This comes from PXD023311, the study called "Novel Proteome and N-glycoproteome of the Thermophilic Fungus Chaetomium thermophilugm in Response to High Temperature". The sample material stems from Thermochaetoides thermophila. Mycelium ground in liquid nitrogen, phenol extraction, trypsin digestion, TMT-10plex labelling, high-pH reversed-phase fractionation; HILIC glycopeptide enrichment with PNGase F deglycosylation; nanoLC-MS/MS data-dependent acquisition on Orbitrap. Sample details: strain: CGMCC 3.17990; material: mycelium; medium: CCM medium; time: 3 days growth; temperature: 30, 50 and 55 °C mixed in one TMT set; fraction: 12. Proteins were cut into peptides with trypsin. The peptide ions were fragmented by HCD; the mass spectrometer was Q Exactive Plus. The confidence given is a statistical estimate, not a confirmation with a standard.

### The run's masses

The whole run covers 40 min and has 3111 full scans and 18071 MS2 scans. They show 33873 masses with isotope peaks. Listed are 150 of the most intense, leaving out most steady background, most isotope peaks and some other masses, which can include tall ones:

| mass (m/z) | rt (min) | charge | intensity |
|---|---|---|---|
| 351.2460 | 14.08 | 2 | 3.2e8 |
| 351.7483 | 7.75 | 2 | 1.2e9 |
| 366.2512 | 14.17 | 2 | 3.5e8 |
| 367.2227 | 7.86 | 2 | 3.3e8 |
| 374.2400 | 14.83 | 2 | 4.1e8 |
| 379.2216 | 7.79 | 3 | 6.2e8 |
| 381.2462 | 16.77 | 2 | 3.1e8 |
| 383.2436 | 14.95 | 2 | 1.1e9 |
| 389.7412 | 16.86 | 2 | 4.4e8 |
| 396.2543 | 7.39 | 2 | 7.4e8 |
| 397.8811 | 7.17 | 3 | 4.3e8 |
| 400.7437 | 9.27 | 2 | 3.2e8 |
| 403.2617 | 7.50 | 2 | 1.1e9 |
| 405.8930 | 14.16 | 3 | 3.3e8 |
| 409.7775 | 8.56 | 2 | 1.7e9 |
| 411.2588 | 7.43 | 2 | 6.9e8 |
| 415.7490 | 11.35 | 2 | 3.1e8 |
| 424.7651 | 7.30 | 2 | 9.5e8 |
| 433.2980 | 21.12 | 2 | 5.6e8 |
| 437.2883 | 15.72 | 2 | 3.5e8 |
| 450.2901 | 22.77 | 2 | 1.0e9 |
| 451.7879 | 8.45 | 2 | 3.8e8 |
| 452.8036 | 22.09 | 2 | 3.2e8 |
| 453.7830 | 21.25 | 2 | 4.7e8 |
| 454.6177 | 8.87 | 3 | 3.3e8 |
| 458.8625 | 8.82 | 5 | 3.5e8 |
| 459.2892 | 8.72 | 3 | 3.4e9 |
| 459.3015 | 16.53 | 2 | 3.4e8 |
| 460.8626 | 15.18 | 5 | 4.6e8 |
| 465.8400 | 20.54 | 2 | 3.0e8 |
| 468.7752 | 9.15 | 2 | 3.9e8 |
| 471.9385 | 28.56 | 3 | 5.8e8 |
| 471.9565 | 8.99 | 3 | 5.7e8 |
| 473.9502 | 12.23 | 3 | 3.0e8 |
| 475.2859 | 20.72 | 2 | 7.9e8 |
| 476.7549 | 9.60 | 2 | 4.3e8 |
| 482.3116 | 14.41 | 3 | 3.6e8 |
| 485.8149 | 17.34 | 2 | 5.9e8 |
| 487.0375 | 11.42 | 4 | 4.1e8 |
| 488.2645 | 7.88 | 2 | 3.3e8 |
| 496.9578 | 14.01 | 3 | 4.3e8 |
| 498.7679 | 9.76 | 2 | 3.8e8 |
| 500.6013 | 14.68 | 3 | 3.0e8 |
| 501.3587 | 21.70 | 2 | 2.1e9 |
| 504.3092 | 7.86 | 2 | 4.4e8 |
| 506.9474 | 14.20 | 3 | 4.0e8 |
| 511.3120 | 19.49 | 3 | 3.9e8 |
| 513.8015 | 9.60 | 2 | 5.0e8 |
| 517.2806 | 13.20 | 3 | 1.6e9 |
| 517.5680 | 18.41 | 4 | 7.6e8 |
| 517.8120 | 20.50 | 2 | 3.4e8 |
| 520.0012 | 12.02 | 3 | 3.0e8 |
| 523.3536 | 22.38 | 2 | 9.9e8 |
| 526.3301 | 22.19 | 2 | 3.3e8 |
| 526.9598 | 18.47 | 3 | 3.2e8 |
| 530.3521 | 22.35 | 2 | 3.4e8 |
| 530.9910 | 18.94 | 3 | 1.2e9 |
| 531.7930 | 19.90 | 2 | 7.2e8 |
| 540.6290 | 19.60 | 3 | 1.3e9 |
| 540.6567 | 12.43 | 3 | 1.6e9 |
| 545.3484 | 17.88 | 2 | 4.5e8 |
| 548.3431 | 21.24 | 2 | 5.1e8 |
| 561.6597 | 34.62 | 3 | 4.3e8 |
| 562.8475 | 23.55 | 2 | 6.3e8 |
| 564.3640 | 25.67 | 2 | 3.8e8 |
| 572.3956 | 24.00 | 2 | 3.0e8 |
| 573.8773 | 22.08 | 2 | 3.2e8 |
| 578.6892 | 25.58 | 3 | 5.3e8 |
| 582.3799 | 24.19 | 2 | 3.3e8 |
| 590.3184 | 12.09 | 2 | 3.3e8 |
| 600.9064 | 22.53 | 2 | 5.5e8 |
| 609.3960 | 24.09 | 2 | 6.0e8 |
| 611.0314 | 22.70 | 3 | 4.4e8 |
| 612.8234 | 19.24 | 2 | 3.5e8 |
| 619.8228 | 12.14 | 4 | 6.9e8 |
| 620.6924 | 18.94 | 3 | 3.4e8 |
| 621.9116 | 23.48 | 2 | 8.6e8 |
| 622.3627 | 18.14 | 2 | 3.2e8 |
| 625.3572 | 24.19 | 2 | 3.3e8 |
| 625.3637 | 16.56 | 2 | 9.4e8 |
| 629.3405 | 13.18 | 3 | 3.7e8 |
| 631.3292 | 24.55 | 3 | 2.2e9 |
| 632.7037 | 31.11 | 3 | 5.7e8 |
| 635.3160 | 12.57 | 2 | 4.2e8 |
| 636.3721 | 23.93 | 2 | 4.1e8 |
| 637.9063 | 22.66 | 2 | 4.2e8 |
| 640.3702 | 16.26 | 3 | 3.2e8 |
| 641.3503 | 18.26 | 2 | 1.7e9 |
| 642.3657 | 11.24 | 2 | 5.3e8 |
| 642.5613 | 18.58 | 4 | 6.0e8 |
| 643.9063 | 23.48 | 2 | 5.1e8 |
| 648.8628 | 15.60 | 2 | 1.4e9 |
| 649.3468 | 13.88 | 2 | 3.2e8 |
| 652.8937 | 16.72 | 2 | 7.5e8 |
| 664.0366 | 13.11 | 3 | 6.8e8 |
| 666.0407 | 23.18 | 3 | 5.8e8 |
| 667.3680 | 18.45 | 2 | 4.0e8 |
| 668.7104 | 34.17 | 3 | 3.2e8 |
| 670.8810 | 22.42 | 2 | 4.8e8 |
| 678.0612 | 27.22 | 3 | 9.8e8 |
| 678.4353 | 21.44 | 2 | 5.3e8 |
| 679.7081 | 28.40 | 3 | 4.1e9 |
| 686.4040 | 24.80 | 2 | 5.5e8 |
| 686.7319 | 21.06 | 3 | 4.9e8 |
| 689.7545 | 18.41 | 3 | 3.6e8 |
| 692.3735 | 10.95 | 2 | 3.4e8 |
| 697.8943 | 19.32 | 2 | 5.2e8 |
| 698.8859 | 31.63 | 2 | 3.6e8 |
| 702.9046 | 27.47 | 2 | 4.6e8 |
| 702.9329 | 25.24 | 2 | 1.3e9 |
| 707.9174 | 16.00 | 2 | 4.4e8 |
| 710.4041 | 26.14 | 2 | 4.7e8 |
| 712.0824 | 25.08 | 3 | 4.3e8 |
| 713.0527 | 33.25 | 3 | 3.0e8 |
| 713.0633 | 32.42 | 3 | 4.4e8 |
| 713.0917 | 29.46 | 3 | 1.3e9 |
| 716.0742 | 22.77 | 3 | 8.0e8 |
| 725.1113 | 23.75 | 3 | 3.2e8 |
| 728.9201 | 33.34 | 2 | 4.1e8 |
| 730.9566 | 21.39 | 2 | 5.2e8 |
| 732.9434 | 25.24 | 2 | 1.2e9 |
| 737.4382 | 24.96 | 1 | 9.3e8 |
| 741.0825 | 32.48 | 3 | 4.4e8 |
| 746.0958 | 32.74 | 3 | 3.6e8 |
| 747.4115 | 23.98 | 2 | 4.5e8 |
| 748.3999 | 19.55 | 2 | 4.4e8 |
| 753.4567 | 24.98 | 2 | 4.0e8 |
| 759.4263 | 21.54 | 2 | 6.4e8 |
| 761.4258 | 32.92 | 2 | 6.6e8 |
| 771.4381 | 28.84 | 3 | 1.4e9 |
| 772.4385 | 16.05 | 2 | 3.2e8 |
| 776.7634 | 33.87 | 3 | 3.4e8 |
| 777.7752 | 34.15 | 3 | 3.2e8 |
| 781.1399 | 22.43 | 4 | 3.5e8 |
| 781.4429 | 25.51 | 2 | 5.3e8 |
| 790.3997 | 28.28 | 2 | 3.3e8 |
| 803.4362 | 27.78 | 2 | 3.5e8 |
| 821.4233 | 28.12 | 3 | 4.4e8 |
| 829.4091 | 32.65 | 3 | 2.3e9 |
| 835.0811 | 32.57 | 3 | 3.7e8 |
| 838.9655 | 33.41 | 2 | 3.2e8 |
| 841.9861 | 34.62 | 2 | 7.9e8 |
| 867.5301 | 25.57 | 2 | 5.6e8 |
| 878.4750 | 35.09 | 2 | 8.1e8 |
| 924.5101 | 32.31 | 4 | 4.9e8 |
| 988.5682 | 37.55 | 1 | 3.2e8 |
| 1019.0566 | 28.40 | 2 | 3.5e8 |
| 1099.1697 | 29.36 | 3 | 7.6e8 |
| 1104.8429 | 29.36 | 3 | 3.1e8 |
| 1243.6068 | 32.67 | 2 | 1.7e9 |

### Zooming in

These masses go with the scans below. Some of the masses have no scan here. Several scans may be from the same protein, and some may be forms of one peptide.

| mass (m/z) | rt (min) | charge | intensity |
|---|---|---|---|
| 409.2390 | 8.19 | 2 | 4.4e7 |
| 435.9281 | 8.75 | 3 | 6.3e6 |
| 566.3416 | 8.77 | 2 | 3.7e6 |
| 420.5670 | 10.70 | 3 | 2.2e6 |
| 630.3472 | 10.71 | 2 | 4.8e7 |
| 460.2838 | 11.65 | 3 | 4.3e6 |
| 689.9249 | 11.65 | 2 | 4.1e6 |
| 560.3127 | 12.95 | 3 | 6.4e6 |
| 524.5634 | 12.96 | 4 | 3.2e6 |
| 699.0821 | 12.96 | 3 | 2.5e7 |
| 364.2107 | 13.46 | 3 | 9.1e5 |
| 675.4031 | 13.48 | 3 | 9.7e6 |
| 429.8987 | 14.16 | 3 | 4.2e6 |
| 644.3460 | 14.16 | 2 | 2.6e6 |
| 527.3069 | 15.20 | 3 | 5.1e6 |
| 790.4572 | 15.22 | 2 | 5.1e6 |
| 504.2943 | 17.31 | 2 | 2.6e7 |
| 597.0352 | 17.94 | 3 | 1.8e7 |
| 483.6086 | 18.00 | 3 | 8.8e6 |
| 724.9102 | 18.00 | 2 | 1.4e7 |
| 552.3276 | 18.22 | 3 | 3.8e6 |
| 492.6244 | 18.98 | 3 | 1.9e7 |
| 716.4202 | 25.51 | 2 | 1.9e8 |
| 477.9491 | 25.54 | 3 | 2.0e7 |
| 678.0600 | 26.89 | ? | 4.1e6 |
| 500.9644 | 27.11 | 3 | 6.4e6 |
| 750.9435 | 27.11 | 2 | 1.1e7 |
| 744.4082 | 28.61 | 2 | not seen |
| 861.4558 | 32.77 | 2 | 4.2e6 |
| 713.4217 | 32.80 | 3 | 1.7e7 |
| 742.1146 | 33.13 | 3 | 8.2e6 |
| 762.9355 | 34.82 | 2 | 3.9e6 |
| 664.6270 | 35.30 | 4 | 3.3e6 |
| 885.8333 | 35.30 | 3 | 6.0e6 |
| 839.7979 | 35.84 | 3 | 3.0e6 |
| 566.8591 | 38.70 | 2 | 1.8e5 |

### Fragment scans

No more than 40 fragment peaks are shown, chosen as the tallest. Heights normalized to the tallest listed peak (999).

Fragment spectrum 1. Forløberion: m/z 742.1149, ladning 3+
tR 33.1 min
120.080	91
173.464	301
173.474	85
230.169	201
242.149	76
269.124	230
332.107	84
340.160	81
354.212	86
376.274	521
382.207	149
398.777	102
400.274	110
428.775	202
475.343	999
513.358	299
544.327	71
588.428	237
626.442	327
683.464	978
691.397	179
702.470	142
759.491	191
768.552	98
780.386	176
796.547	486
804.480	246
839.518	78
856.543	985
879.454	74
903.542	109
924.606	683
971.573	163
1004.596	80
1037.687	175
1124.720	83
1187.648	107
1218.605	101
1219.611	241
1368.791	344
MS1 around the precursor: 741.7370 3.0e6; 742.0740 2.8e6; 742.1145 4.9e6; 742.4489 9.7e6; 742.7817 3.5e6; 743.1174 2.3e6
Identified fragments:
m/z 475.343: y2
m/z 856.543: y6
m/z 683.464: b5
m/z 924.606: b7
m/z 376.274: y1
m/z 796.547: b6
m/z 1368.791: b11
m/z 626.442: b4
m/z 513.358: b3
m/z 588.428: y3
m/z 269.124: internal PGN
m/z 428.775: y6^2
m/z 230.169: whole tag
m/z 759.491: y5
m/z 1037.687: b8
m/z 971.573: y7
m/z 382.207: internal PGNI
m/z 702.470: y4
m/z 400.274: b2
m/z 1187.648: y9
m/z 768.552: a6
m/z 332.107: internal SED
m/z 1124.720: b9
m/z 839.518: y6-NH3
m/z 242.149: internal LQ
Best match: (tmt)-GLILGLQLSEDPGNIVK(tmt) (99%)
Source protein: acetylornithine transaminase (CTHT_0015760, G0S227, Chaetomium thermophilum)

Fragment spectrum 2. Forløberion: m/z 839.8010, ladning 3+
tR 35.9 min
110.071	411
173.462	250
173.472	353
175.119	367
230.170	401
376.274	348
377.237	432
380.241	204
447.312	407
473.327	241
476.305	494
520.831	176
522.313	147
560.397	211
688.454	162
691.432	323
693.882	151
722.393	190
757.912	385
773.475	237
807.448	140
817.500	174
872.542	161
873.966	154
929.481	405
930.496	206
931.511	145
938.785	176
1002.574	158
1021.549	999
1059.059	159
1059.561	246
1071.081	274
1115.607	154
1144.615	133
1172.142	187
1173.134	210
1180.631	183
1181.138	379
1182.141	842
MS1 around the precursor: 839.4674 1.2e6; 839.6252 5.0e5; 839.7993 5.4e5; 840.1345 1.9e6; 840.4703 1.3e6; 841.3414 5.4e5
Identified fragments:
m/z 1021.549: y18^2
m/z 476.305: b2
m/z 377.237: b1
m/z 929.481: b14-H2O^2
m/z 230.170: whole tag
m/z 757.912: y13^2
m/z 175.119: y1
m/z 1071.081: y19^2
m/z 1059.561: b17^2 iso1
m/z 773.475: b5
m/z 1172.142: b19^2
m/z 520.831: y9^2
m/z 872.542: b6
m/z 1059.059: b17^2
m/z 1115.607: b18^2
m/z 873.966: b13^2
Best match: (tmt)-FVPSLVMSEEEIREGLAILR (99%)
Source protein: acetylornithine transaminase (CTHT_0015760, G0S227, Chaetomium thermophilum)

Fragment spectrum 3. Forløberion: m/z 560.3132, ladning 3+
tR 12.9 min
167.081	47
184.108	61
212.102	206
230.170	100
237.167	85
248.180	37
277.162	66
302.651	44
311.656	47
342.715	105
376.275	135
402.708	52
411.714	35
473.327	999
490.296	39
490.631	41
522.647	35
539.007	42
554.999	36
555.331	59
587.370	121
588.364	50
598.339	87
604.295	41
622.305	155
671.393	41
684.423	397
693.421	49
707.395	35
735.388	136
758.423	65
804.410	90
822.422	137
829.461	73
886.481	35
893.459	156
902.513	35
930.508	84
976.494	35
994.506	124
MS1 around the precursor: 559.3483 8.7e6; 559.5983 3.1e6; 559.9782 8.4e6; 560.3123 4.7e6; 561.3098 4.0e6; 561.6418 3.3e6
Identified fragments:
m/z 473.327: y2
m/z 684.423: y4
m/z 212.102: internal PN
m/z 893.459: b7
m/z 622.305: b4
m/z 822.422: b6
m/z 735.388: b5
m/z 376.275: y1
m/z 994.506: b8
m/z 587.370: y3
m/z 342.715: y4^2
m/z 230.170: whole tag
m/z 804.410: b6-H2O
m/z 237.167: y2^2
m/z 930.508: b8-CH4SO
m/z 829.461: b7-CH4SO
m/z 758.423: b6-CH4SO
m/z 184.108: internal PN-CO
m/z 604.295: b4-H2O
m/z 671.393: b5-CH4SO
m/z 976.494: b8-H2O
m/z 707.395: a5
Best match: (tmt)-TM(ox)GSLSATPNPK(tmt) picked at isotope +1 (99%)
Source protein: acetylornithine transaminase (CTHT_0015760, G0S227, Chaetomium thermophilum)

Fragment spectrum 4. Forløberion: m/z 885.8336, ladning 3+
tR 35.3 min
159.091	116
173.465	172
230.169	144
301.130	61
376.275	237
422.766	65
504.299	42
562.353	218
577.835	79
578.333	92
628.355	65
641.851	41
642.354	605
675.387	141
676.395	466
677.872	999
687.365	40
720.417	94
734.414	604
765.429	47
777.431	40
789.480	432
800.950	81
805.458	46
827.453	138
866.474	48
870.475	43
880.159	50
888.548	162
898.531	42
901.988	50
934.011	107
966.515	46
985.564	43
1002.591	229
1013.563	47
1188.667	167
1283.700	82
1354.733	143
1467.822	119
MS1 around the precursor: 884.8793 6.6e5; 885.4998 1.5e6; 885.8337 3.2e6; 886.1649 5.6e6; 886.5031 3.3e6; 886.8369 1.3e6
Identified fragments:
m/z 677.872: b7^2
m/z 642.354: b6^2
m/z 734.414: b8^2
m/z 676.395: y3
m/z 789.480: y4
m/z 376.275: y1
m/z 1002.591: y6
m/z 562.353: y2
m/z 1188.667: y7
m/z 888.548: y5
m/z 230.169: whole tag
m/z 1354.733: b7
m/z 827.453: b9^2
m/z 1467.822: b8
m/z 159.091: imm W
m/z 934.011: b11^2
m/z 578.333: b5^2 iso1
m/z 1283.700: b6
m/z 577.835: b5^2
m/z 422.766: b3^2
m/z 301.130: internal WN
m/z 880.159: parent-NH3^3
m/z 985.564: y6-NH3
m/z 504.299: b4^2
Best match: (tmt)-K(tmt)AE(cam)YFEAIWNVINWK(tmt) (75%) / none of these (25%)
Source protein: Superoxide dismutase (CTHT_0019550, G0S339, Chaetomium thermophilum), if the peptide is right

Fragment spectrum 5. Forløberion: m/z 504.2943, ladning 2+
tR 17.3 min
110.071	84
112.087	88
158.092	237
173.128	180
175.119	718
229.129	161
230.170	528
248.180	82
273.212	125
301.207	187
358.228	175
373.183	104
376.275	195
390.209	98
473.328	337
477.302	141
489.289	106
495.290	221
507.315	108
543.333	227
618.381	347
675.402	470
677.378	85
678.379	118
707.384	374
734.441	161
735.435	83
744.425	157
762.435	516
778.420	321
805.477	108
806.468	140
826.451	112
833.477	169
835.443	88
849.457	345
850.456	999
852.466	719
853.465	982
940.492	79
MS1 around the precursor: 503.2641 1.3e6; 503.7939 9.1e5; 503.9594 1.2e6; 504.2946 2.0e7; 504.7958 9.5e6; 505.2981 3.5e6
Identified fragments:
m/z 175.119: y1
m/z 230.170: whole tag
m/z 762.435: b6
m/z 675.402: b5
m/z 707.384: y7
m/z 618.381: b4
m/z 158.092: y1-NH3
m/z 495.290: parent-H2O^2
m/z 301.207: b1
m/z 358.228: b2
m/z 833.477: b7
m/z 229.129: y2-NH3
m/z 734.441: a6
m/z 744.425: b6-H2O
m/z 477.302: a3
m/z 273.212: a1
m/z 805.477: a7
m/z 373.183: y4-NH3
m/z 390.209: y4
m/z 112.087: imm R-NH3
Best match: (tmt)-AGFLGSAR (99%)
Source protein: Putative LAS seventeen-binding protein (CTHT_0044180, G0S914, Chaetomium thermophilum)

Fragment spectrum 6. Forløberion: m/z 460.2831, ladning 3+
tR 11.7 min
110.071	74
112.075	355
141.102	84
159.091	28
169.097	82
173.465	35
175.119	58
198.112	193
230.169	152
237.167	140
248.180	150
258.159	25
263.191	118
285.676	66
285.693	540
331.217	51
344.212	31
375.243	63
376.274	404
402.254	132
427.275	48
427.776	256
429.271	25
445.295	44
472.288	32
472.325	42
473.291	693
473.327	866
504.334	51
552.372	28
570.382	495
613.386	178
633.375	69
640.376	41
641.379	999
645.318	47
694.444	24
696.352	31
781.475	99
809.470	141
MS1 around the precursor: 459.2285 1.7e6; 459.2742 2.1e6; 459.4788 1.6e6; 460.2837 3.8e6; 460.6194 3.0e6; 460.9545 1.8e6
Identified fragments:
m/z 641.379: b5
m/z 473.327: y2
m/z 473.291: b3
m/z 285.693: y3^2
m/z 570.382: y3
m/z 376.274: y1
m/z 613.386: a5
m/z 230.169: whole tag
m/z 809.470: b7
m/z 237.167: y2^2
m/z 402.254: b2
m/z 781.475: a7
m/z 141.102: internal AP-CO
m/z 169.097: internal AP
m/z 331.217: b1
m/z 445.295: a3
m/z 552.372: y3-H2O
Best match: (tmt)-TAAPAPAPPK(tmt) (90%)
Source protein: dihydrolipoyllysine-residue succinyltransferase (CTHT_0048180, G0SAX9, Chaetomium thermophilum)

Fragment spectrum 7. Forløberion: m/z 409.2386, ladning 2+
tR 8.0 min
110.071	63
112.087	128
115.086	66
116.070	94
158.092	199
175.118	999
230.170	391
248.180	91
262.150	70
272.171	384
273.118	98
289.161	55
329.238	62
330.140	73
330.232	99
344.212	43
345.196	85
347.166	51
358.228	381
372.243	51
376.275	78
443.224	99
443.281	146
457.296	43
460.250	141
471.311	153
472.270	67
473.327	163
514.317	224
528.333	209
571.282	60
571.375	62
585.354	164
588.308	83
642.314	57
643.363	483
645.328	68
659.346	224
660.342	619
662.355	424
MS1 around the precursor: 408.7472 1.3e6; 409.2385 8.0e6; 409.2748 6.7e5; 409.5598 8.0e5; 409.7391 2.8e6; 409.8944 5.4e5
Identified fragments: nothing assigned
Best match: unknown

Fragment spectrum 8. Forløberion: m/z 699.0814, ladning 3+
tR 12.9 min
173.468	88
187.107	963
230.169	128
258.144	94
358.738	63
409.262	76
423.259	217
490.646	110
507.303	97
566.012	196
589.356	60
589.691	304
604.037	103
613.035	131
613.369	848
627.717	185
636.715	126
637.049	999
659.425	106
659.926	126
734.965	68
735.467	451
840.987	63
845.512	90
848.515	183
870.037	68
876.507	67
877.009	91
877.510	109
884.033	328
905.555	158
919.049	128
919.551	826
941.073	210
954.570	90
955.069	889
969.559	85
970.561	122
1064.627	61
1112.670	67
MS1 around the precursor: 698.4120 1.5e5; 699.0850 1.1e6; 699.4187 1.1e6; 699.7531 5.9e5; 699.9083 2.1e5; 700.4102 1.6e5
Identified fragments:
m/z 187.107: y2
m/z 955.069: b12^2
m/z 919.551: b11^2
m/z 735.467: b7^2
m/z 884.033: b10^2
m/z 423.259: b3^2
m/z 848.515: b9^2
m/z 230.169: whole tag
m/z 507.303: b5^2
m/z 258.144: y3
m/z 845.512: b3
m/z 1112.670: b6
m/z 358.738: b2^2
m/z 1064.627: y9-H2O
Best match: (tmt)-K(tmt)EEPAVK(tmt)PEAAAPA (99%)
Source protein: Meiotic expression up-regulated protein 6 PH domain-containing protein (CTHT_0073550, G0SHV9, Chaetomium thermophilum)

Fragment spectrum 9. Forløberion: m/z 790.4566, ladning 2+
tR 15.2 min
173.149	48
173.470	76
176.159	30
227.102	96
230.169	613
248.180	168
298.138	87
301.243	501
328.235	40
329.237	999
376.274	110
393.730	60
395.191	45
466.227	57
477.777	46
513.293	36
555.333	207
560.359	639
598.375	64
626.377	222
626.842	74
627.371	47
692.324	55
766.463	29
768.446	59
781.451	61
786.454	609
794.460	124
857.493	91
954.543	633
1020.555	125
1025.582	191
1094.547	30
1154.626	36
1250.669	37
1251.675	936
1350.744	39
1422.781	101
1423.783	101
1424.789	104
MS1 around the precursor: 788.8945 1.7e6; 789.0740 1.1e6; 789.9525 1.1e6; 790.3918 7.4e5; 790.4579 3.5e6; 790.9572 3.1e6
Identified fragments:
m/z 329.237: b1
m/z 1251.675: y10
m/z 560.359: y3
m/z 954.543: y7
m/z 230.169: whole tag
m/z 786.454: y5
m/z 301.243: a1
m/z 555.333: b3
m/z 1025.582: y8
m/z 1020.555: b8
m/z 794.460: b6
m/z 376.274: y1
m/z 227.102: internal PE
m/z 857.493: y6
m/z 298.138: internal PEA
m/z 781.451: parent-H2O^2
m/z 393.730: y5^2
m/z 768.446: y5-H2O
m/z 466.227: internal PEAPA
m/z 477.777: y7^2
m/z 395.191: internal PEAP
m/z 1154.626: y9
m/z 513.293: y8^2
m/z 766.463: a6
Best match: (tmt)-VPEAPAPEPSK(tmt) (99%)
Source protein: dihydrolipoyllysine-residue succinyltransferase (CTHT_0048180, G0SAX9, Chaetomium thermophilum)

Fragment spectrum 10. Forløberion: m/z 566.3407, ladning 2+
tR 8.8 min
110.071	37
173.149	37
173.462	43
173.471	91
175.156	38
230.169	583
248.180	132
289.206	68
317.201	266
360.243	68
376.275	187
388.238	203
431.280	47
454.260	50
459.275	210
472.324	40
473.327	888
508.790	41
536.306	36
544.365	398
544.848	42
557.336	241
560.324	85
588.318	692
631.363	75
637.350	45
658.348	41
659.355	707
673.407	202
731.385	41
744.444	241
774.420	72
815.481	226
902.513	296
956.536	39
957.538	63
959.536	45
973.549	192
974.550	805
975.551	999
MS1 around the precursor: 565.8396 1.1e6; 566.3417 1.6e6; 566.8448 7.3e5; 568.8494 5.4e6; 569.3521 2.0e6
Identified fragments:
m/z 473.327: y2
m/z 659.355: b5
m/z 588.318: b4
m/z 230.169: whole tag
m/z 544.365: y3
m/z 317.201: b1
m/z 744.444: y5
m/z 557.336: parent-H2O^2
m/z 815.481: y6
m/z 459.275: b3
m/z 388.238: b2
m/z 673.407: y4
m/z 376.275: y1
m/z 560.324: a4
m/z 631.363: a5
m/z 360.243: a2
m/z 289.206: a1
m/z 431.280: a3
Best match: (tmt)-SAAEAPK(tmt) (99%)
Source protein: Meiotic expression up-regulated protein 6 PH domain-containing protein (CTHT_0073550, G0SHV9, Chaetomium thermophilum)

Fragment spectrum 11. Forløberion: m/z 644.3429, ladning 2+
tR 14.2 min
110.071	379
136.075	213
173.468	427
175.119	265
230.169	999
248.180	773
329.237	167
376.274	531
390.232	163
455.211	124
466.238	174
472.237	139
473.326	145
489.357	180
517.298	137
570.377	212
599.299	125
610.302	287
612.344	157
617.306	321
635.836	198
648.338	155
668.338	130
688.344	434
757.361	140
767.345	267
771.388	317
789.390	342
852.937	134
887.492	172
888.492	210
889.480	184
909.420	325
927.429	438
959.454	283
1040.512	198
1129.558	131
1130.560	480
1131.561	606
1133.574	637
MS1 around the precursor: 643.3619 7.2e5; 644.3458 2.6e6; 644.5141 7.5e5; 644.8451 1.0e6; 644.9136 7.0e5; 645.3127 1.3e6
Identified fragments:
m/z 230.169: whole tag
m/z 110.071: imm H
m/z 771.388: y7
m/z 959.454: y9
m/z 175.119: y1
m/z 635.836: parent-NH3^2
m/z 329.237: b1
m/z 648.338: b4
m/z 472.237: b7^2
m/z 517.298: b3
Best match: (tmt)-VGMMHTGIGR (98%)
Source protein: Globin-sensor domain-containing protein (CTHT_0003760, G0RZQ1, Chaetomium thermophilum)

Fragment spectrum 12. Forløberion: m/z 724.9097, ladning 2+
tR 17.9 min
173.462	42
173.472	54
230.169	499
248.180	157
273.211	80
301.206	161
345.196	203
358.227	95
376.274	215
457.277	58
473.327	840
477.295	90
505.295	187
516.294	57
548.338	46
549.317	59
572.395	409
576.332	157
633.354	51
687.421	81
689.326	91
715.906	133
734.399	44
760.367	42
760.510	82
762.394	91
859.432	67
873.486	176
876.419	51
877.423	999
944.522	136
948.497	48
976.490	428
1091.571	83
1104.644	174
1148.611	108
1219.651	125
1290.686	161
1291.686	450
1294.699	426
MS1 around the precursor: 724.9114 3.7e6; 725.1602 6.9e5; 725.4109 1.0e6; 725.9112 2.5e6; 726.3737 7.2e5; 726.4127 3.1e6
Identified fragments:
m/z 877.423: b7
m/z 473.327: y2
m/z 230.169: whole tag
m/z 976.490: b8
m/z 572.395: y3
m/z 376.274: y1
m/z 505.295: b3
m/z 873.486: y6
m/z 301.206: b1
m/z 576.332: b4
m/z 944.522: y7
m/z 715.906: parent-H2O^2
m/z 1148.611: y9
m/z 358.227: b2
m/z 762.394: b6
m/z 687.421: y4
m/z 273.211: a1
m/z 633.354: b5
m/z 948.497: a8
m/z 548.338: a4
m/z 734.399: a6
Best match: (tmt)-AGFAGEDVPK(tmt) (99%)
Source protein: Centractin (CTHT_0062690, G0SE70, Chaetomium thermophilum)

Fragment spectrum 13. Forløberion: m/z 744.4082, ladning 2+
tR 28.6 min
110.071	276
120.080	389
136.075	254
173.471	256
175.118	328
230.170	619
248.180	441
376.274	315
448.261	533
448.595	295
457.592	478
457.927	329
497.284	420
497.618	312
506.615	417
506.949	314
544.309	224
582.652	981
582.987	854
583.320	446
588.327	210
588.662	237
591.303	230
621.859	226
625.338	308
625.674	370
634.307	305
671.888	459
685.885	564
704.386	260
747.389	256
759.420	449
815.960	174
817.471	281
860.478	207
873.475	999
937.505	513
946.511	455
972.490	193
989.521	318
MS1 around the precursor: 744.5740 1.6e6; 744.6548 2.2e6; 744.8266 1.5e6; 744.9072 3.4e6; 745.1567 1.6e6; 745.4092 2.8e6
Identified fragments: nothing assigned
Best match: no confident match

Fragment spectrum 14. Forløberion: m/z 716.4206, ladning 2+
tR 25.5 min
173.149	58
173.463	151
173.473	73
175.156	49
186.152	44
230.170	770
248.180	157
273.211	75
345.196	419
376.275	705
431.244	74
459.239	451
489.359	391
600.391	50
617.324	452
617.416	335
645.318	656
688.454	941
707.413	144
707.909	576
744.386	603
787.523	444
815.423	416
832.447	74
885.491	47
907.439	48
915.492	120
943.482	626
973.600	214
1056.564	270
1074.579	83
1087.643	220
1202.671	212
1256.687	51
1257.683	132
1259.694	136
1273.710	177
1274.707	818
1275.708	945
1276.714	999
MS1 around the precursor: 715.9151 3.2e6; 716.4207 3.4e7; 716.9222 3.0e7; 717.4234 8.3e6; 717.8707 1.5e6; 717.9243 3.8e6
Identified fragments:
m/z 688.454: y4
m/z 230.170: whole tag
m/z 376.275: y1
m/z 645.318: b3
m/z 943.482: b6
m/z 744.386: b4
m/z 707.909: parent-NH3^2
m/z 617.324: a3
m/z 459.239: b2
m/z 787.523: y5
m/z 345.196: b1
m/z 815.423: b5
m/z 489.359: y2
m/z 617.416: y3
m/z 1056.564: b7
m/z 1087.643: y7
m/z 973.600: y6
m/z 707.413: parent-H2O^2
m/z 915.492: a6
m/z 431.244: a2
m/z 600.391: y3-NH3
Best match: (tmt)-DNWVAQLK(tmt) (99%)
Source protein: Meiotic expression up-regulated protein 6 PH domain-containing protein (CTHT_0073550, G0SHV9, Chaetomium thermophilum)

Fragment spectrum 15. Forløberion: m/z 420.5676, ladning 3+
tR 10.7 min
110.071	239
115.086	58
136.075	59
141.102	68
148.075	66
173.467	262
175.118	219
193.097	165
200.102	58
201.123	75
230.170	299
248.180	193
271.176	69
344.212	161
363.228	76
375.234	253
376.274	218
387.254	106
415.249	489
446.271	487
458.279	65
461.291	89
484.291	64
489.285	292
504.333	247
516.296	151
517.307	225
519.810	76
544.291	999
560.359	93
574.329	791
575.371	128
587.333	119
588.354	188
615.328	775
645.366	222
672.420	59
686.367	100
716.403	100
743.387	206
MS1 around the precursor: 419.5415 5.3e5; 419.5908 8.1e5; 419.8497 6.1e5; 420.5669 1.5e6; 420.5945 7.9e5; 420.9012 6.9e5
Identified fragments:
m/z 544.291: b3
m/z 574.329: y6
m/z 615.328: b4
m/z 415.249: b2
m/z 446.271: y4
m/z 230.170: whole tag
m/z 375.234: y3
m/z 517.307: y5
m/z 645.366: y7
m/z 175.118: y1
m/z 743.387: b6
m/z 344.212: b1
m/z 516.296: a3
m/z 587.333: a4
m/z 387.254: a2
m/z 716.403: y8
m/z 686.367: b5
m/z 201.123: internal SI
m/z 271.176: y2-NH3
m/z 200.102: internal AAG
Best match: (tmt)-NAEAAGAASIR (99%)
Source protein: Putative LAS seventeen-binding protein (CTHT_0044180, G0S914, Chaetomium thermophilum)

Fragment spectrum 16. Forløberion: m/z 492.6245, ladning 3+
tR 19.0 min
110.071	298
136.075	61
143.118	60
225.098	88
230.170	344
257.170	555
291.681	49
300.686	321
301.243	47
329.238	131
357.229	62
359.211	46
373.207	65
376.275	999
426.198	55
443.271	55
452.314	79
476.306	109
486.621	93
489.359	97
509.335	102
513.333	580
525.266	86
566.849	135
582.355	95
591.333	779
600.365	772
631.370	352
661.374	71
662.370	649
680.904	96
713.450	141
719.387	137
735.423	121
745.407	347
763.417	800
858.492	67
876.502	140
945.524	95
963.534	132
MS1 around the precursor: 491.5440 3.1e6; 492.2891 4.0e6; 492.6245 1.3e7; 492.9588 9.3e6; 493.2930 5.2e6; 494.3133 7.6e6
Identified fragments:
m/z 376.275: y1
m/z 763.417: b5
m/z 591.333: b3
m/z 600.365: y3
m/z 662.370: b4
m/z 513.333: y2
m/z 257.170: y2^2
m/z 745.407: b5-H2O
m/z 230.170: whole tag
m/z 300.686: y3^2
m/z 110.071: imm H
m/z 713.450: y4
m/z 876.502: b6
m/z 963.534: b7
m/z 329.238: b1
m/z 735.423: a5
m/z 476.306: b2
m/z 945.524: b7-H2O
m/z 582.355: y3-H2O
m/z 486.621: parent-H2O^3
m/z 225.098: internal SH
m/z 858.492: b6-H2O
m/z 373.207: internal ATLS
m/z 357.229: y4^2
m/z 443.271: y6^2
m/z 291.681: y3-H2O^2
m/z 301.243: a1
Best match: (tmt)-VFDATLSHK(tmt) (99%)
Source protein: Guanine nucleotide-exchange factor SEC12 (CTHT_0024240, G0S5B7, Chaetomium thermophilum)

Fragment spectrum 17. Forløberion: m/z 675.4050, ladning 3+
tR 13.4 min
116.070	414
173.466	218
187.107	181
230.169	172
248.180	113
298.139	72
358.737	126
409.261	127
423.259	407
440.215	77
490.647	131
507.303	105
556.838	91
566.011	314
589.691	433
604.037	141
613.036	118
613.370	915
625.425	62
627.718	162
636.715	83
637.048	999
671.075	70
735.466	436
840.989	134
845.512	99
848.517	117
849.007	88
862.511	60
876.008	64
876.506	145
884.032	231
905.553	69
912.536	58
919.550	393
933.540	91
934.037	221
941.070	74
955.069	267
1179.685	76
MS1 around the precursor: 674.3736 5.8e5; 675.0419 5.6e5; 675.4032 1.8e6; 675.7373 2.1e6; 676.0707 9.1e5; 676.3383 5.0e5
Compared with scan 8, this peptide measures about 71.03 Da lighter. The peaks in common include that scan's b3, b3^2, b5^2, b7^2, b9^2, b10^2, b11^2 and b12^2.
Identified fragments:
m/z 735.466: b7^2
m/z 116.070: y1
m/z 423.259: b3^2
m/z 919.550: b11^2
m/z 955.069: b12^2
m/z 884.032: b10^2
m/z 187.107: y2
m/z 230.169: whole tag
m/z 358.737: b2^2
m/z 848.517: b9^2
m/z 507.303: b5^2
m/z 845.512: b3
m/z 556.838: b6^2
m/z 440.215: y5-H2O
m/z 1179.685: y10
m/z 298.139: internal EPA
m/z 625.425: internal PAVK(tmt)
m/z 912.536: y7
Best match: (tmt)-K(tmt)EEPAVK(tmt)PEAAAP (99%)
Source protein: Meiotic expression up-regulated protein 6 PH domain-containing protein (CTHT_0073550, G0SHV9, Chaetomium thermophilum)

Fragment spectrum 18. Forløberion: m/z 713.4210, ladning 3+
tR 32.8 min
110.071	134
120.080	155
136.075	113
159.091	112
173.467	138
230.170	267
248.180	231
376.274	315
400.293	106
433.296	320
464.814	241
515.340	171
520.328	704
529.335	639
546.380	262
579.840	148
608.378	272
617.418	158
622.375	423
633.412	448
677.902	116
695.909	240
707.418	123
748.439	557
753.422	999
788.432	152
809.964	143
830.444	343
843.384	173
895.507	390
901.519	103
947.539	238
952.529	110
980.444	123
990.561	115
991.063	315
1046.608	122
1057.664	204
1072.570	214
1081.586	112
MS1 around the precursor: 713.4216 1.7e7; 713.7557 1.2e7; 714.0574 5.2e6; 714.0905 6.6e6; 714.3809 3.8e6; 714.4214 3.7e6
Identified fragments:
m/z 753.422: b8^2
m/z 520.328: y3
m/z 529.335: b5^2
m/z 748.439: y5
m/z 633.412: y4
m/z 622.375: b6^2
m/z 895.507: y6
m/z 433.296: y2
m/z 376.274: y1
m/z 230.170: whole tag
m/z 464.814: b4^2
m/z 695.909: b7^2
m/z 1057.664: b5
m/z 120.080: imm F
m/z 809.964: b9^2
m/z 707.418: parent-H2O^3
m/z 1081.586: y7
m/z 159.091: imm W
m/z 400.293: b3^2
Best match: (tmt)-K(tmt)VLEEWFDLSGK(tmt) (99%)
Source protein: THUMP domain-containing protein (CTHT_0048500, G0SB11, Chaetomium thermophilum)
Likely also present: (tmt)-GSLVEDIEIGDYAGIK(tmt) [z=3] - y3 546.380, y4 617.418, b6 830.444, y7 952.529, b8 1072.570

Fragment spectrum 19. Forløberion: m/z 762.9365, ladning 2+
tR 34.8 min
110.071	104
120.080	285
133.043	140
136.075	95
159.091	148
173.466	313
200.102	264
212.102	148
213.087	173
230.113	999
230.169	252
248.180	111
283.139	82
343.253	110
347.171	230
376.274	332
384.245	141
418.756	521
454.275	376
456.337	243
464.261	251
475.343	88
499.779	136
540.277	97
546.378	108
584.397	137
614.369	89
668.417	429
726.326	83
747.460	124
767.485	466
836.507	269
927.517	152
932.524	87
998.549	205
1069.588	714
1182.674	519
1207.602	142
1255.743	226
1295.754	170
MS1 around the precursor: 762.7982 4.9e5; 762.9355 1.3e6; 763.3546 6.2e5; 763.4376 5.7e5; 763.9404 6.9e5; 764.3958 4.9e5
Identified fragments:
m/z 230.113: y2
m/z 1069.588: b8
m/z 1182.674: b9
m/z 767.485: b5
m/z 668.417: b4
m/z 230.169: whole tag
m/z 456.337: b2
m/z 998.549: b7
m/z 213.087: y2-NH3
m/z 1295.754: b10
m/z 927.517: b6
m/z 212.102: y2-H2O
m/z 133.043: imm C(cam)
m/z 343.253: b1
Best match: (tmt)-LLPDVC(cam)AALIPN (99%)
Source protein: Beta-mannosidase B (CTHT_0073870, G0SHY9, Chaetomium thermophilum)

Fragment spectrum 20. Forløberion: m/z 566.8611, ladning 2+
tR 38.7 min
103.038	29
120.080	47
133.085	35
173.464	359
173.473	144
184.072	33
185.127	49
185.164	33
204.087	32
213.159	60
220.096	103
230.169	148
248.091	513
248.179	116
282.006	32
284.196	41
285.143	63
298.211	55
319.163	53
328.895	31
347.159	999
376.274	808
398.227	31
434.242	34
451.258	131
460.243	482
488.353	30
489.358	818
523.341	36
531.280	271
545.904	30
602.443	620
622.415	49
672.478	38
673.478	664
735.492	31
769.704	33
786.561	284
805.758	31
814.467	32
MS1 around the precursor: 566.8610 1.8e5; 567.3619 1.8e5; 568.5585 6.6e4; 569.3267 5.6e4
Identified fragments: nothing assigned
Best match: not identified

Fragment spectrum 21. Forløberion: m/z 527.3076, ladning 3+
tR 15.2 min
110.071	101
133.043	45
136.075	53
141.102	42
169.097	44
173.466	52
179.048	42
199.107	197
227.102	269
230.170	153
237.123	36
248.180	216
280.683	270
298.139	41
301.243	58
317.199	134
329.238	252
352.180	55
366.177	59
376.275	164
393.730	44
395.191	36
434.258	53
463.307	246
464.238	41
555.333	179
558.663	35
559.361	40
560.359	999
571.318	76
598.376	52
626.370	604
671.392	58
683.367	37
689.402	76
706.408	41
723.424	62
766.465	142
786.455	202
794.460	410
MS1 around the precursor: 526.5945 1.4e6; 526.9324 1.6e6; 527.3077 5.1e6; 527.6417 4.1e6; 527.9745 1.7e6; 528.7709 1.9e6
Same neutral mass as scan 9, at another charge and at about the same time. Recurring here: scan 9's b1, b3, b6, y1, y3, y5 and y5^2.
Identified fragments:
m/z 560.359: y3
m/z 626.370: b4
m/z 794.460: b6
m/z 280.683: y3^2
m/z 227.102: internal PE
m/z 329.238: b1
m/z 463.307: y2
m/z 786.455: y5
m/z 199.107: internal PE-CO
m/z 555.333: b3
m/z 376.275: y1
m/z 230.170: whole tag
m/z 766.465: a6
m/z 689.402: y4
m/z 723.424: b5
m/z 301.243: a1
m/z 671.392: y4-H2O
m/z 598.376: a4
m/z 393.730: y5^2
m/z 169.097: internal AP
m/z 141.102: internal AP-CO
m/z 298.139: internal PEA
m/z 395.191: internal PEAP
Best match: (tmt)-VPEAPAPEPSK(tmt) (99%)
Source protein: dihydrolipoyllysine-residue succinyltransferase (CTHT_0048180, G0SAX9, Chaetomium thermophilum)

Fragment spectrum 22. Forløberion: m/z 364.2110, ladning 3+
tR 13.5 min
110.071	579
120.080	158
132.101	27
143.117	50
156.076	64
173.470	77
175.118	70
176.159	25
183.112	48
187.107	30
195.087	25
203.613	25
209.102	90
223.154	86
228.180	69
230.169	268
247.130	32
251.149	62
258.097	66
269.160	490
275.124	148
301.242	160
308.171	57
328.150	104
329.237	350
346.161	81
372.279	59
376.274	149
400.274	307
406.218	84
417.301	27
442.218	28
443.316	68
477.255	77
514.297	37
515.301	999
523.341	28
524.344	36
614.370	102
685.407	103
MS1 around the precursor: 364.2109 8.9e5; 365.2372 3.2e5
Identified fragments:
m/z 515.301: b3
m/z 110.071: imm H
m/z 269.160: y2
m/z 329.237: b1
m/z 400.274: b2
m/z 230.169: whole tag
m/z 301.242: a1
m/z 275.124: internal HH
m/z 685.407: b5
m/z 614.370: b4
m/z 209.102: internal AH
m/z 406.218: y3
m/z 346.161: internal AHH
m/z 477.255: y4
m/z 251.149: y2-H2O
m/z 372.279: a2
m/z 308.171: internal VAH
m/z 247.130: internal HH-CO
m/z 132.101: y1
m/z 203.613: y3^2
Best match: (tmt)-VADVAHHI (99%)
Source protein: Meiotic expression up-regulated protein 6 PH domain-containing protein (CTHT_0073550, G0SHV9, Chaetomium thermophilum)

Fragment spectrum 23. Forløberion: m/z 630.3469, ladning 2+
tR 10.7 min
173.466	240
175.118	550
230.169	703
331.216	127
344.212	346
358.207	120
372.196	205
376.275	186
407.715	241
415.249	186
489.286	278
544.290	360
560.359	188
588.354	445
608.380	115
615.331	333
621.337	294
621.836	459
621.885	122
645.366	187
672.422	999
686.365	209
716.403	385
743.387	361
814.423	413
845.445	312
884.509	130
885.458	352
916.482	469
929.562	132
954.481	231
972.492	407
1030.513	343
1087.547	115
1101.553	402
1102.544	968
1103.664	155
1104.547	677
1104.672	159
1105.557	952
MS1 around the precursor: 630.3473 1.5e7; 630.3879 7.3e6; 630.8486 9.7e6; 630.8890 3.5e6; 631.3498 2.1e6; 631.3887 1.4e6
Same neutral mass as scan 15, in a different charge state and at about the same time. Recurring here: scan 15's b2, b3, b4, b5, b6, y1, y7 and y8.
Identified fragments:
m/z 230.169: whole tag
m/z 175.118: y1
m/z 916.482: y10
m/z 621.836: parent-NH3^2
m/z 814.423: b7
m/z 972.492: b9
m/z 716.403: y8
m/z 743.387: b6
m/z 544.290: b3
m/z 885.458: b8
m/z 344.212: b1
m/z 615.331: b4
m/z 845.445: y9
m/z 621.337: parent-H2O^2
m/z 954.481: b9-H2O
m/z 686.365: b5
m/z 645.366: y7
m/z 415.249: b2
m/z 358.207: y3-NH3
Best match: (tmt)-NAEAAGAASIR (99%)
Source protein: Putative LAS seventeen-binding protein (CTHT_0044180, G0S914, Chaetomium thermophilum)
Likely also present: (tmt)-TGTVPAQK(tmt) [z=2] - y1 376.275, b3 489.286, b4 588.354, y4 672.422, y7 929.562

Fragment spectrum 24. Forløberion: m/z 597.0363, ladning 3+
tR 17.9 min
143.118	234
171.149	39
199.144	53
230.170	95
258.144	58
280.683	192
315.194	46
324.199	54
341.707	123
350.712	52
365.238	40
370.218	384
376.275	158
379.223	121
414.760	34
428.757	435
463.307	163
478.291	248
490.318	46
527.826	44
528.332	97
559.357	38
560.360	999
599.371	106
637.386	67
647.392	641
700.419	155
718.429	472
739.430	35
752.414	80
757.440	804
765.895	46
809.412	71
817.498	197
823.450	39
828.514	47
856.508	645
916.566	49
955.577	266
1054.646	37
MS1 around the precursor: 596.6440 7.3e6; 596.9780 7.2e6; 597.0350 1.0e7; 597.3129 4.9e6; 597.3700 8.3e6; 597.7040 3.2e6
Identified fragments:
m/z 560.360: y3
m/z 478.291: b7^2
m/z 280.683: y3^2
m/z 463.307: y2
m/z 376.275: y1
m/z 700.419: b5
m/z 230.170: whole tag
Best match: (tmt)-ATNLAVRGLTPSK(tmt) picked at isotope +3 (65%) / none of these (35%)
Source protein: Guanine nucleotide-exchange factor SEC12 (CTHT_0024240, G0S5B7, Chaetomium thermophilum), if the peptide is right

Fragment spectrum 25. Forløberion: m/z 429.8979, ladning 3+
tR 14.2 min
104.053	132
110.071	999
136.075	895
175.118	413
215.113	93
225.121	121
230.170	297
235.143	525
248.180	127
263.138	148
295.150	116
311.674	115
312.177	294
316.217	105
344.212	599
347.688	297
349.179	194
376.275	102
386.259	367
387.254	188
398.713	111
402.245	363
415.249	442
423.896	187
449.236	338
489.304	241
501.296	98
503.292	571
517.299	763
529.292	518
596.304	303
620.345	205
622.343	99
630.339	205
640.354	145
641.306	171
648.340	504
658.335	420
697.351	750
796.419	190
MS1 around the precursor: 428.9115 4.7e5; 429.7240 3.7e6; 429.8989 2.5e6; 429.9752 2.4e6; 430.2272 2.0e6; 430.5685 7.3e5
The same neutral mass as scan 11, in a different charge state and at about the same time. Recurring here: that scan's b3, b4 and y1.
Identified fragments:
m/z 110.071: imm H
m/z 517.299: b3
m/z 503.292: y5
m/z 648.340: b4
m/z 175.118: y1
m/z 386.259: b2
m/z 402.245: y4
m/z 230.170: whole tag
m/z 489.304: a3
m/z 620.345: a4
m/z 423.896: parent-H2O^3
m/z 640.354: y6
m/z 104.053: imm M
m/z 311.674: y6-H2O^2
m/z 622.343: y6-H2O
m/z 215.113: y2-NH3
Best match: (tmt)-VGMMHTGIGR (99%)
Source protein: Globin-sensor domain-containing protein (CTHT_0003760, G0RZQ1, Chaetomium thermophilum)

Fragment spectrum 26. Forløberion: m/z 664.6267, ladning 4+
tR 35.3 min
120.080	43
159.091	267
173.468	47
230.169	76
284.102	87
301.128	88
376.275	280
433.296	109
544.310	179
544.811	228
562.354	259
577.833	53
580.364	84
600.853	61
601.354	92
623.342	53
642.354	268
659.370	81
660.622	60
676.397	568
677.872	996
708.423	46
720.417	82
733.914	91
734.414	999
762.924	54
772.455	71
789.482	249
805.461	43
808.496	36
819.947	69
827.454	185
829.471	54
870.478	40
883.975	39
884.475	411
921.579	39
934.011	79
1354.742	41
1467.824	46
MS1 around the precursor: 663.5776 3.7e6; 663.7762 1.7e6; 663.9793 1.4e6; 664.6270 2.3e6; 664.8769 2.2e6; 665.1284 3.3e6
Identified fragments:
m/z 734.414: b8^2
m/z 677.872: b7^2
m/z 676.397: y3
m/z 884.475: b10^2
m/z 376.275: y1
m/z 642.354: b6^2
m/z 159.091: imm W
m/z 562.354: y2
m/z 789.482: y4
m/z 827.454: b9^2
m/z 301.128: internal WN
m/z 659.370: y3-NH3
m/z 934.011: b11^2
m/z 230.169: whole tag
m/z 772.455: y4-NH3
m/z 577.833: b5^2
m/z 1467.824: b8
m/z 120.080: imm F
m/z 1354.742: b7
Best match: (tmt)-K(tmt)AE(cam)YFEAIWNVINWK(tmt) (65%) / none of these (35%)
Source protein: Superoxide dismutase (CTHT_0019550, G0S339, Chaetomium thermophilum), if the peptide is right

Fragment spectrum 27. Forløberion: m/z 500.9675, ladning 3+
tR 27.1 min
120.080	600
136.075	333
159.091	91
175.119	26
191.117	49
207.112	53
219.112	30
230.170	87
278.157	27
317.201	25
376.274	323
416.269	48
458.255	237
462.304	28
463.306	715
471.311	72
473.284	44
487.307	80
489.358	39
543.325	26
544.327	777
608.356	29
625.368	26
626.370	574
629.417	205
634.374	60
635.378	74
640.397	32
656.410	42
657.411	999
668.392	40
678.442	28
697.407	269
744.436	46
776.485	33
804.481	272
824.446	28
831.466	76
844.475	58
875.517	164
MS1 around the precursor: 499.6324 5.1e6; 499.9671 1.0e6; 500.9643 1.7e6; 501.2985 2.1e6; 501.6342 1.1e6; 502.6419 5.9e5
Identified fragments:
m/z 657.411: b5
m/z 544.327: b4
m/z 463.306: y2
m/z 120.080: imm F
m/z 626.370: y3
m/z 136.075: imm Y
m/z 376.274: y1
m/z 804.481: b6
m/z 697.407: y4
m/z 629.417: a5
m/z 875.517: b7
m/z 230.170: whole tag
m/z 487.307: b3
m/z 844.475: y5
m/z 191.117: internal FA-CO
m/z 416.269: b2
m/z 776.485: a6
m/z 219.112: internal FA
m/z 608.356: y3-H2O
m/z 317.201: b1
Best match: (tmt)-SVAGIFAYSK(tmt) (90%)
Source protein: Putative LAS seventeen-binding protein (CTHT_0044180, G0S914, Chaetomium thermophilum)

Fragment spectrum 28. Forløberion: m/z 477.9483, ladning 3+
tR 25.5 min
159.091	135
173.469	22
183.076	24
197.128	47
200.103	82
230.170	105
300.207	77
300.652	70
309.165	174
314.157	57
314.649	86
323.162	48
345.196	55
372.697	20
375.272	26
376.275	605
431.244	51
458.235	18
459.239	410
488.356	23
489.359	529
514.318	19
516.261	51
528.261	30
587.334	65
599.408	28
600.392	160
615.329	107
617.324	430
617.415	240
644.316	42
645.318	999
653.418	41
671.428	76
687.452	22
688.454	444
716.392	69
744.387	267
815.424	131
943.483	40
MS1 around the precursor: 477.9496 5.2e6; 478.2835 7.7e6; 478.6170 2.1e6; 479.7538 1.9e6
The same neutral mass as scan 14, in a different charge state and at about the same time. Recurring here: that scan's b3, b4, b5, b6, y1, y2, y3 and y4.
Identified fragments:
m/z 645.318: b3
m/z 376.275: y1
m/z 489.359: y2
m/z 688.454: y4
m/z 617.324: a3
m/z 459.239: b2
m/z 744.387: b4
m/z 617.415: y3
m/z 600.392: y3-NH3
m/z 159.091: imm W
m/z 815.424: b5
m/z 230.170: whole tag
m/z 200.103: internal AQ
m/z 671.428: y4-NH3
m/z 716.392: a4
m/z 345.196: b1
m/z 431.244: a2
m/z 943.483: b6
m/z 599.408: y3-H2O
Best match: (tmt)-DNWVAQLK(tmt) (99%)
Source protein: Meiotic expression up-regulated protein 6 PH domain-containing protein (CTHT_0073550, G0SHV9, Chaetomium thermophilum)

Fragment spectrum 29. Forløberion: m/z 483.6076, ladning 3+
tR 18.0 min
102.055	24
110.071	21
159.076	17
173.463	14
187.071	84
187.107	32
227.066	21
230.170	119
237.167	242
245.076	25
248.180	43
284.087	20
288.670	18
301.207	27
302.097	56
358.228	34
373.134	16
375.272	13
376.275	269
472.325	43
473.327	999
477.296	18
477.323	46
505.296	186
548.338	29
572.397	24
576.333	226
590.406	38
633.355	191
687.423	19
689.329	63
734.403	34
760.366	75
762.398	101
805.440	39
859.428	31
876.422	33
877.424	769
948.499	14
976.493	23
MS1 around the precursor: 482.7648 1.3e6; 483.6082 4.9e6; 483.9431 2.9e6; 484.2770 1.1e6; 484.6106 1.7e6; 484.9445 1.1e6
Same neutral mass as scan 12, at another charge and at about the same time. Recurring here: scan 12's b5, b6, b7, b8, y1, y2, y3 and y4.
Identified fragments:
m/z 473.327: y2
m/z 877.424: b7
m/z 376.275: y1
m/z 237.167: y2^2
m/z 576.333: b4
m/z 633.355: b5
m/z 505.296: b3
m/z 230.170: whole tag
m/z 762.398: b6
m/z 187.071: internal GE
m/z 302.097: internal GED
m/z 734.403: a6
m/z 358.228: b2
m/z 548.338: a4
m/z 301.207: b1
m/z 245.076: internal ED
m/z 102.055: imm E
m/z 572.397: y3
m/z 976.493: b8
m/z 227.066: internal ED-H2O
m/z 284.087: internal GED-H2O
m/z 687.423: y4
m/z 477.296: a3
m/z 159.076: internal GE-CO
m/z 373.134: internal AGED
m/z 948.499: a8
Best match: (tmt)-AGFAGEDVPK(tmt) (99%)
Source protein: Centractin (CTHT_0062690, G0SE70, Chaetomium thermophilum)

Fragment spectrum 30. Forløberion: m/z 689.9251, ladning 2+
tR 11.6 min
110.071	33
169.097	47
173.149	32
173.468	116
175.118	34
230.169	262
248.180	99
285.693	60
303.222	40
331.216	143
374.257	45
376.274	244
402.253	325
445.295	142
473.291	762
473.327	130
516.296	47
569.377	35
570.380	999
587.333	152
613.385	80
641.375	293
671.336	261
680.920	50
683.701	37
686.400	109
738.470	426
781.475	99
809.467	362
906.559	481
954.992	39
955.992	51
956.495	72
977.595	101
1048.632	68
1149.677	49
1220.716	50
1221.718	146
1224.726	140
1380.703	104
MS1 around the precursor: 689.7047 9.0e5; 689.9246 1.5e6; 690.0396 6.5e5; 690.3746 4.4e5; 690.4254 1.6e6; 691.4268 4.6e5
The same neutral mass as scan 6, at another charge and at about the same time. Recurring here: that scan's b1, b2, b3, b5, b7, y1, y2 and y3.
Identified fragments:
m/z 570.380: y3
m/z 473.291: b3
m/z 906.559: y7
m/z 738.470: y5
m/z 809.467: b7
m/z 402.253: b2
m/z 641.375: b5
m/z 230.169: whole tag
m/z 376.274: y1
m/z 331.216: b1
m/z 445.295: a3
m/z 473.327: y2
m/z 977.595: y8
m/z 781.475: a7
m/z 613.385: a5
m/z 1048.632: y9
m/z 680.920: parent-H2O^2
m/z 169.097: internal AP
m/z 374.257: a2
m/z 303.222: a1
Best match: (tmt)-TAAPAPAPPK(tmt) (99%)
Source protein: dihydrolipoyllysine-residue succinyltransferase (CTHT_0048180, G0SAX9, Chaetomium thermophilum)

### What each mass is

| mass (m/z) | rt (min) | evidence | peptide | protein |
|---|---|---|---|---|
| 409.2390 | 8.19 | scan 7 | unknown | - |
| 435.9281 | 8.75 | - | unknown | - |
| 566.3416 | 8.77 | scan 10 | (tmt)-SAAEAPK(tmt) | Meiotic expression up-regulated protein 6 PH domain-containing protein (G0SHV9) |
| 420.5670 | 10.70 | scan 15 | (tmt)-NAEAAGAASIR | Putative LAS seventeen-binding protein (G0S914) |
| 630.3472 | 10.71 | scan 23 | (tmt)-NAEAAGAASIR | Putative LAS seventeen-binding protein (G0S914) |
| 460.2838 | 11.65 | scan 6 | (tmt)-TAAPAPAPPK(tmt) | dihydrolipoyllysine-residue succinyltransferase (G0SAX9) |
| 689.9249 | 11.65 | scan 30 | (tmt)-TAAPAPAPPK(tmt) | dihydrolipoyllysine-residue succinyltransferase (G0SAX9) |
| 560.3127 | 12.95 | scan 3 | (tmt)-TM(ox)GSLSATPNPK(tmt) picked at isotope +1 | acetylornithine transaminase (G0S227) |
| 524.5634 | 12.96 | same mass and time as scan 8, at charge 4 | (tmt)-K(tmt)EEPAVK(tmt)PEAAAPA | Meiotic expression up-regulated protein 6 PH domain-containing protein (G0SHV9) |
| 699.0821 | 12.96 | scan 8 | (tmt)-K(tmt)EEPAVK(tmt)PEAAAPA | Meiotic expression up-regulated protein 6 PH domain-containing protein (G0SHV9) |
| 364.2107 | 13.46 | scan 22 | (tmt)-VADVAHHI | Meiotic expression up-regulated protein 6 PH domain-containing protein (G0SHV9) |
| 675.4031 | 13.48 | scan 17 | (tmt)-K(tmt)EEPAVK(tmt)PEAAAP | Meiotic expression up-regulated protein 6 PH domain-containing protein (G0SHV9) |
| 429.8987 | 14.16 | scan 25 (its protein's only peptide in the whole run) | (tmt)-VGMMHTGIGR | Globin-sensor domain-containing protein (G0RZQ1) (rests on one peptide) |
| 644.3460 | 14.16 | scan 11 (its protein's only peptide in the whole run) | (tmt)-VGMMHTGIGR | Globin-sensor domain-containing protein (G0RZQ1) (rests on one peptide) |
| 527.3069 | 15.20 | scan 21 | (tmt)-VPEAPAPEPSK(tmt) | dihydrolipoyllysine-residue succinyltransferase (G0SAX9) |
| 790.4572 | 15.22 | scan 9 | (tmt)-VPEAPAPEPSK(tmt) | dihydrolipoyllysine-residue succinyltransferase (G0SAX9) |
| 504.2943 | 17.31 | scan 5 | (tmt)-AGFLGSAR | Putative LAS seventeen-binding protein (G0S914) |
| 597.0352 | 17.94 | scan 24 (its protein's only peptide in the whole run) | (tmt)-ATNLAVRGLTPSK(tmt) picked at isotope +3 (uncertain) | Guanine nucleotide-exchange factor SEC12 (G0S5B7), if the peptide is right (rests on one peptide) |
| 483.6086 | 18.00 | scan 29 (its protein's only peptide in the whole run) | (tmt)-AGFAGEDVPK(tmt) | Centractin (G0SE70) (rests on one peptide) |
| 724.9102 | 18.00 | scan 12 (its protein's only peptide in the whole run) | (tmt)-AGFAGEDVPK(tmt) | Centractin (G0SE70) (rests on one peptide) |
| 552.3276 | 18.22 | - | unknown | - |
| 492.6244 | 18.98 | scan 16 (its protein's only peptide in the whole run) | (tmt)-VFDATLSHK(tmt) | Guanine nucleotide-exchange factor SEC12 (G0S5B7) (rests on one peptide) |
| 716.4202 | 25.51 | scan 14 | (tmt)-DNWVAQLK(tmt) | Meiotic expression up-regulated protein 6 PH domain-containing protein (G0SHV9) |
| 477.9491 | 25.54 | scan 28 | (tmt)-DNWVAQLK(tmt) | Meiotic expression up-regulated protein 6 PH domain-containing protein (G0SHV9) |
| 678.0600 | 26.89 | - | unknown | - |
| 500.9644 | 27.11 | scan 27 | (tmt)-SVAGIFAYSK(tmt) | Putative LAS seventeen-binding protein (G0S914) |
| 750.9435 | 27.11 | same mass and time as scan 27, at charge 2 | (tmt)-SVAGIFAYSK(tmt) | Putative LAS seventeen-binding protein (G0S914) |
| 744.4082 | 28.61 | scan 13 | unknown | - |
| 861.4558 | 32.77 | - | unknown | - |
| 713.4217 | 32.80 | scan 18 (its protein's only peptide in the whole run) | (tmt)-K(tmt)VLEEWFDLSGK(tmt) | THUMP domain-containing protein (G0SB11) (rests on one peptide) |
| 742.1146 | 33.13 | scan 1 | (tmt)-GLILGLQLSEDPGNIVK(tmt) | acetylornithine transaminase (G0S227) |
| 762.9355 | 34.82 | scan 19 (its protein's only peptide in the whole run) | (tmt)-LLPDVC(cam)AALIPN | Beta-mannosidase B (G0SHY9) (rests on one peptide) |
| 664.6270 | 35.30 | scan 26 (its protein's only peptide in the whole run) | (tmt)-K(tmt)AE(cam)YFEAIWNVINWK(tmt) (uncertain) | Superoxide dismutase (G0S339), if the peptide is right (rests on one peptide) |
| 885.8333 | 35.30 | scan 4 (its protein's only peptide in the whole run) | (tmt)-K(tmt)AE(cam)YFEAIWNVINWK(tmt) (uncertain) | Superoxide dismutase (G0S339), if the peptide is right (rests on one peptide) |
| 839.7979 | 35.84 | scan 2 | (tmt)-FVPSLVMSEEEIREGLAILR | acetylornithine transaminase (G0S227) |
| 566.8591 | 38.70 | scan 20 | unknown | - |

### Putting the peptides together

- Scans 1, 2 and 3: 3 peptides of acetylornithine transaminase (CTHT_0015760, G0S227, Chaetomium thermophilum). These scans cover residues 194-205, 391-407 and 426-445 of its 452 residues.
- Scans 5, 15, 23 and 27: 3 peptides of Putative LAS seventeen-binding protein (CTHT_0044180, G0S914, Chaetomium thermophilum). These scans cover residues 57-64 and 138-158 of its 410 residues.
- Scans 6, 9, 21 and 30: 2 peptides of dihydrolipoyllysine-residue succinyltransferase (CTHT_0048180, G0SAX9, Chaetomium thermophilum). These scans cover residues 143-163 of its 420 residues.
- Scans 8, 10, 14, 17, 22 and 28: 5 peptides of Meiotic expression up-regulated protein 6 PH domain-containing protein (CTHT_0073550, G0SHV9, Chaetomium thermophilum). These scans cover residues 118-125, 188-195, 395-401 and 560-573 of its 578 residues.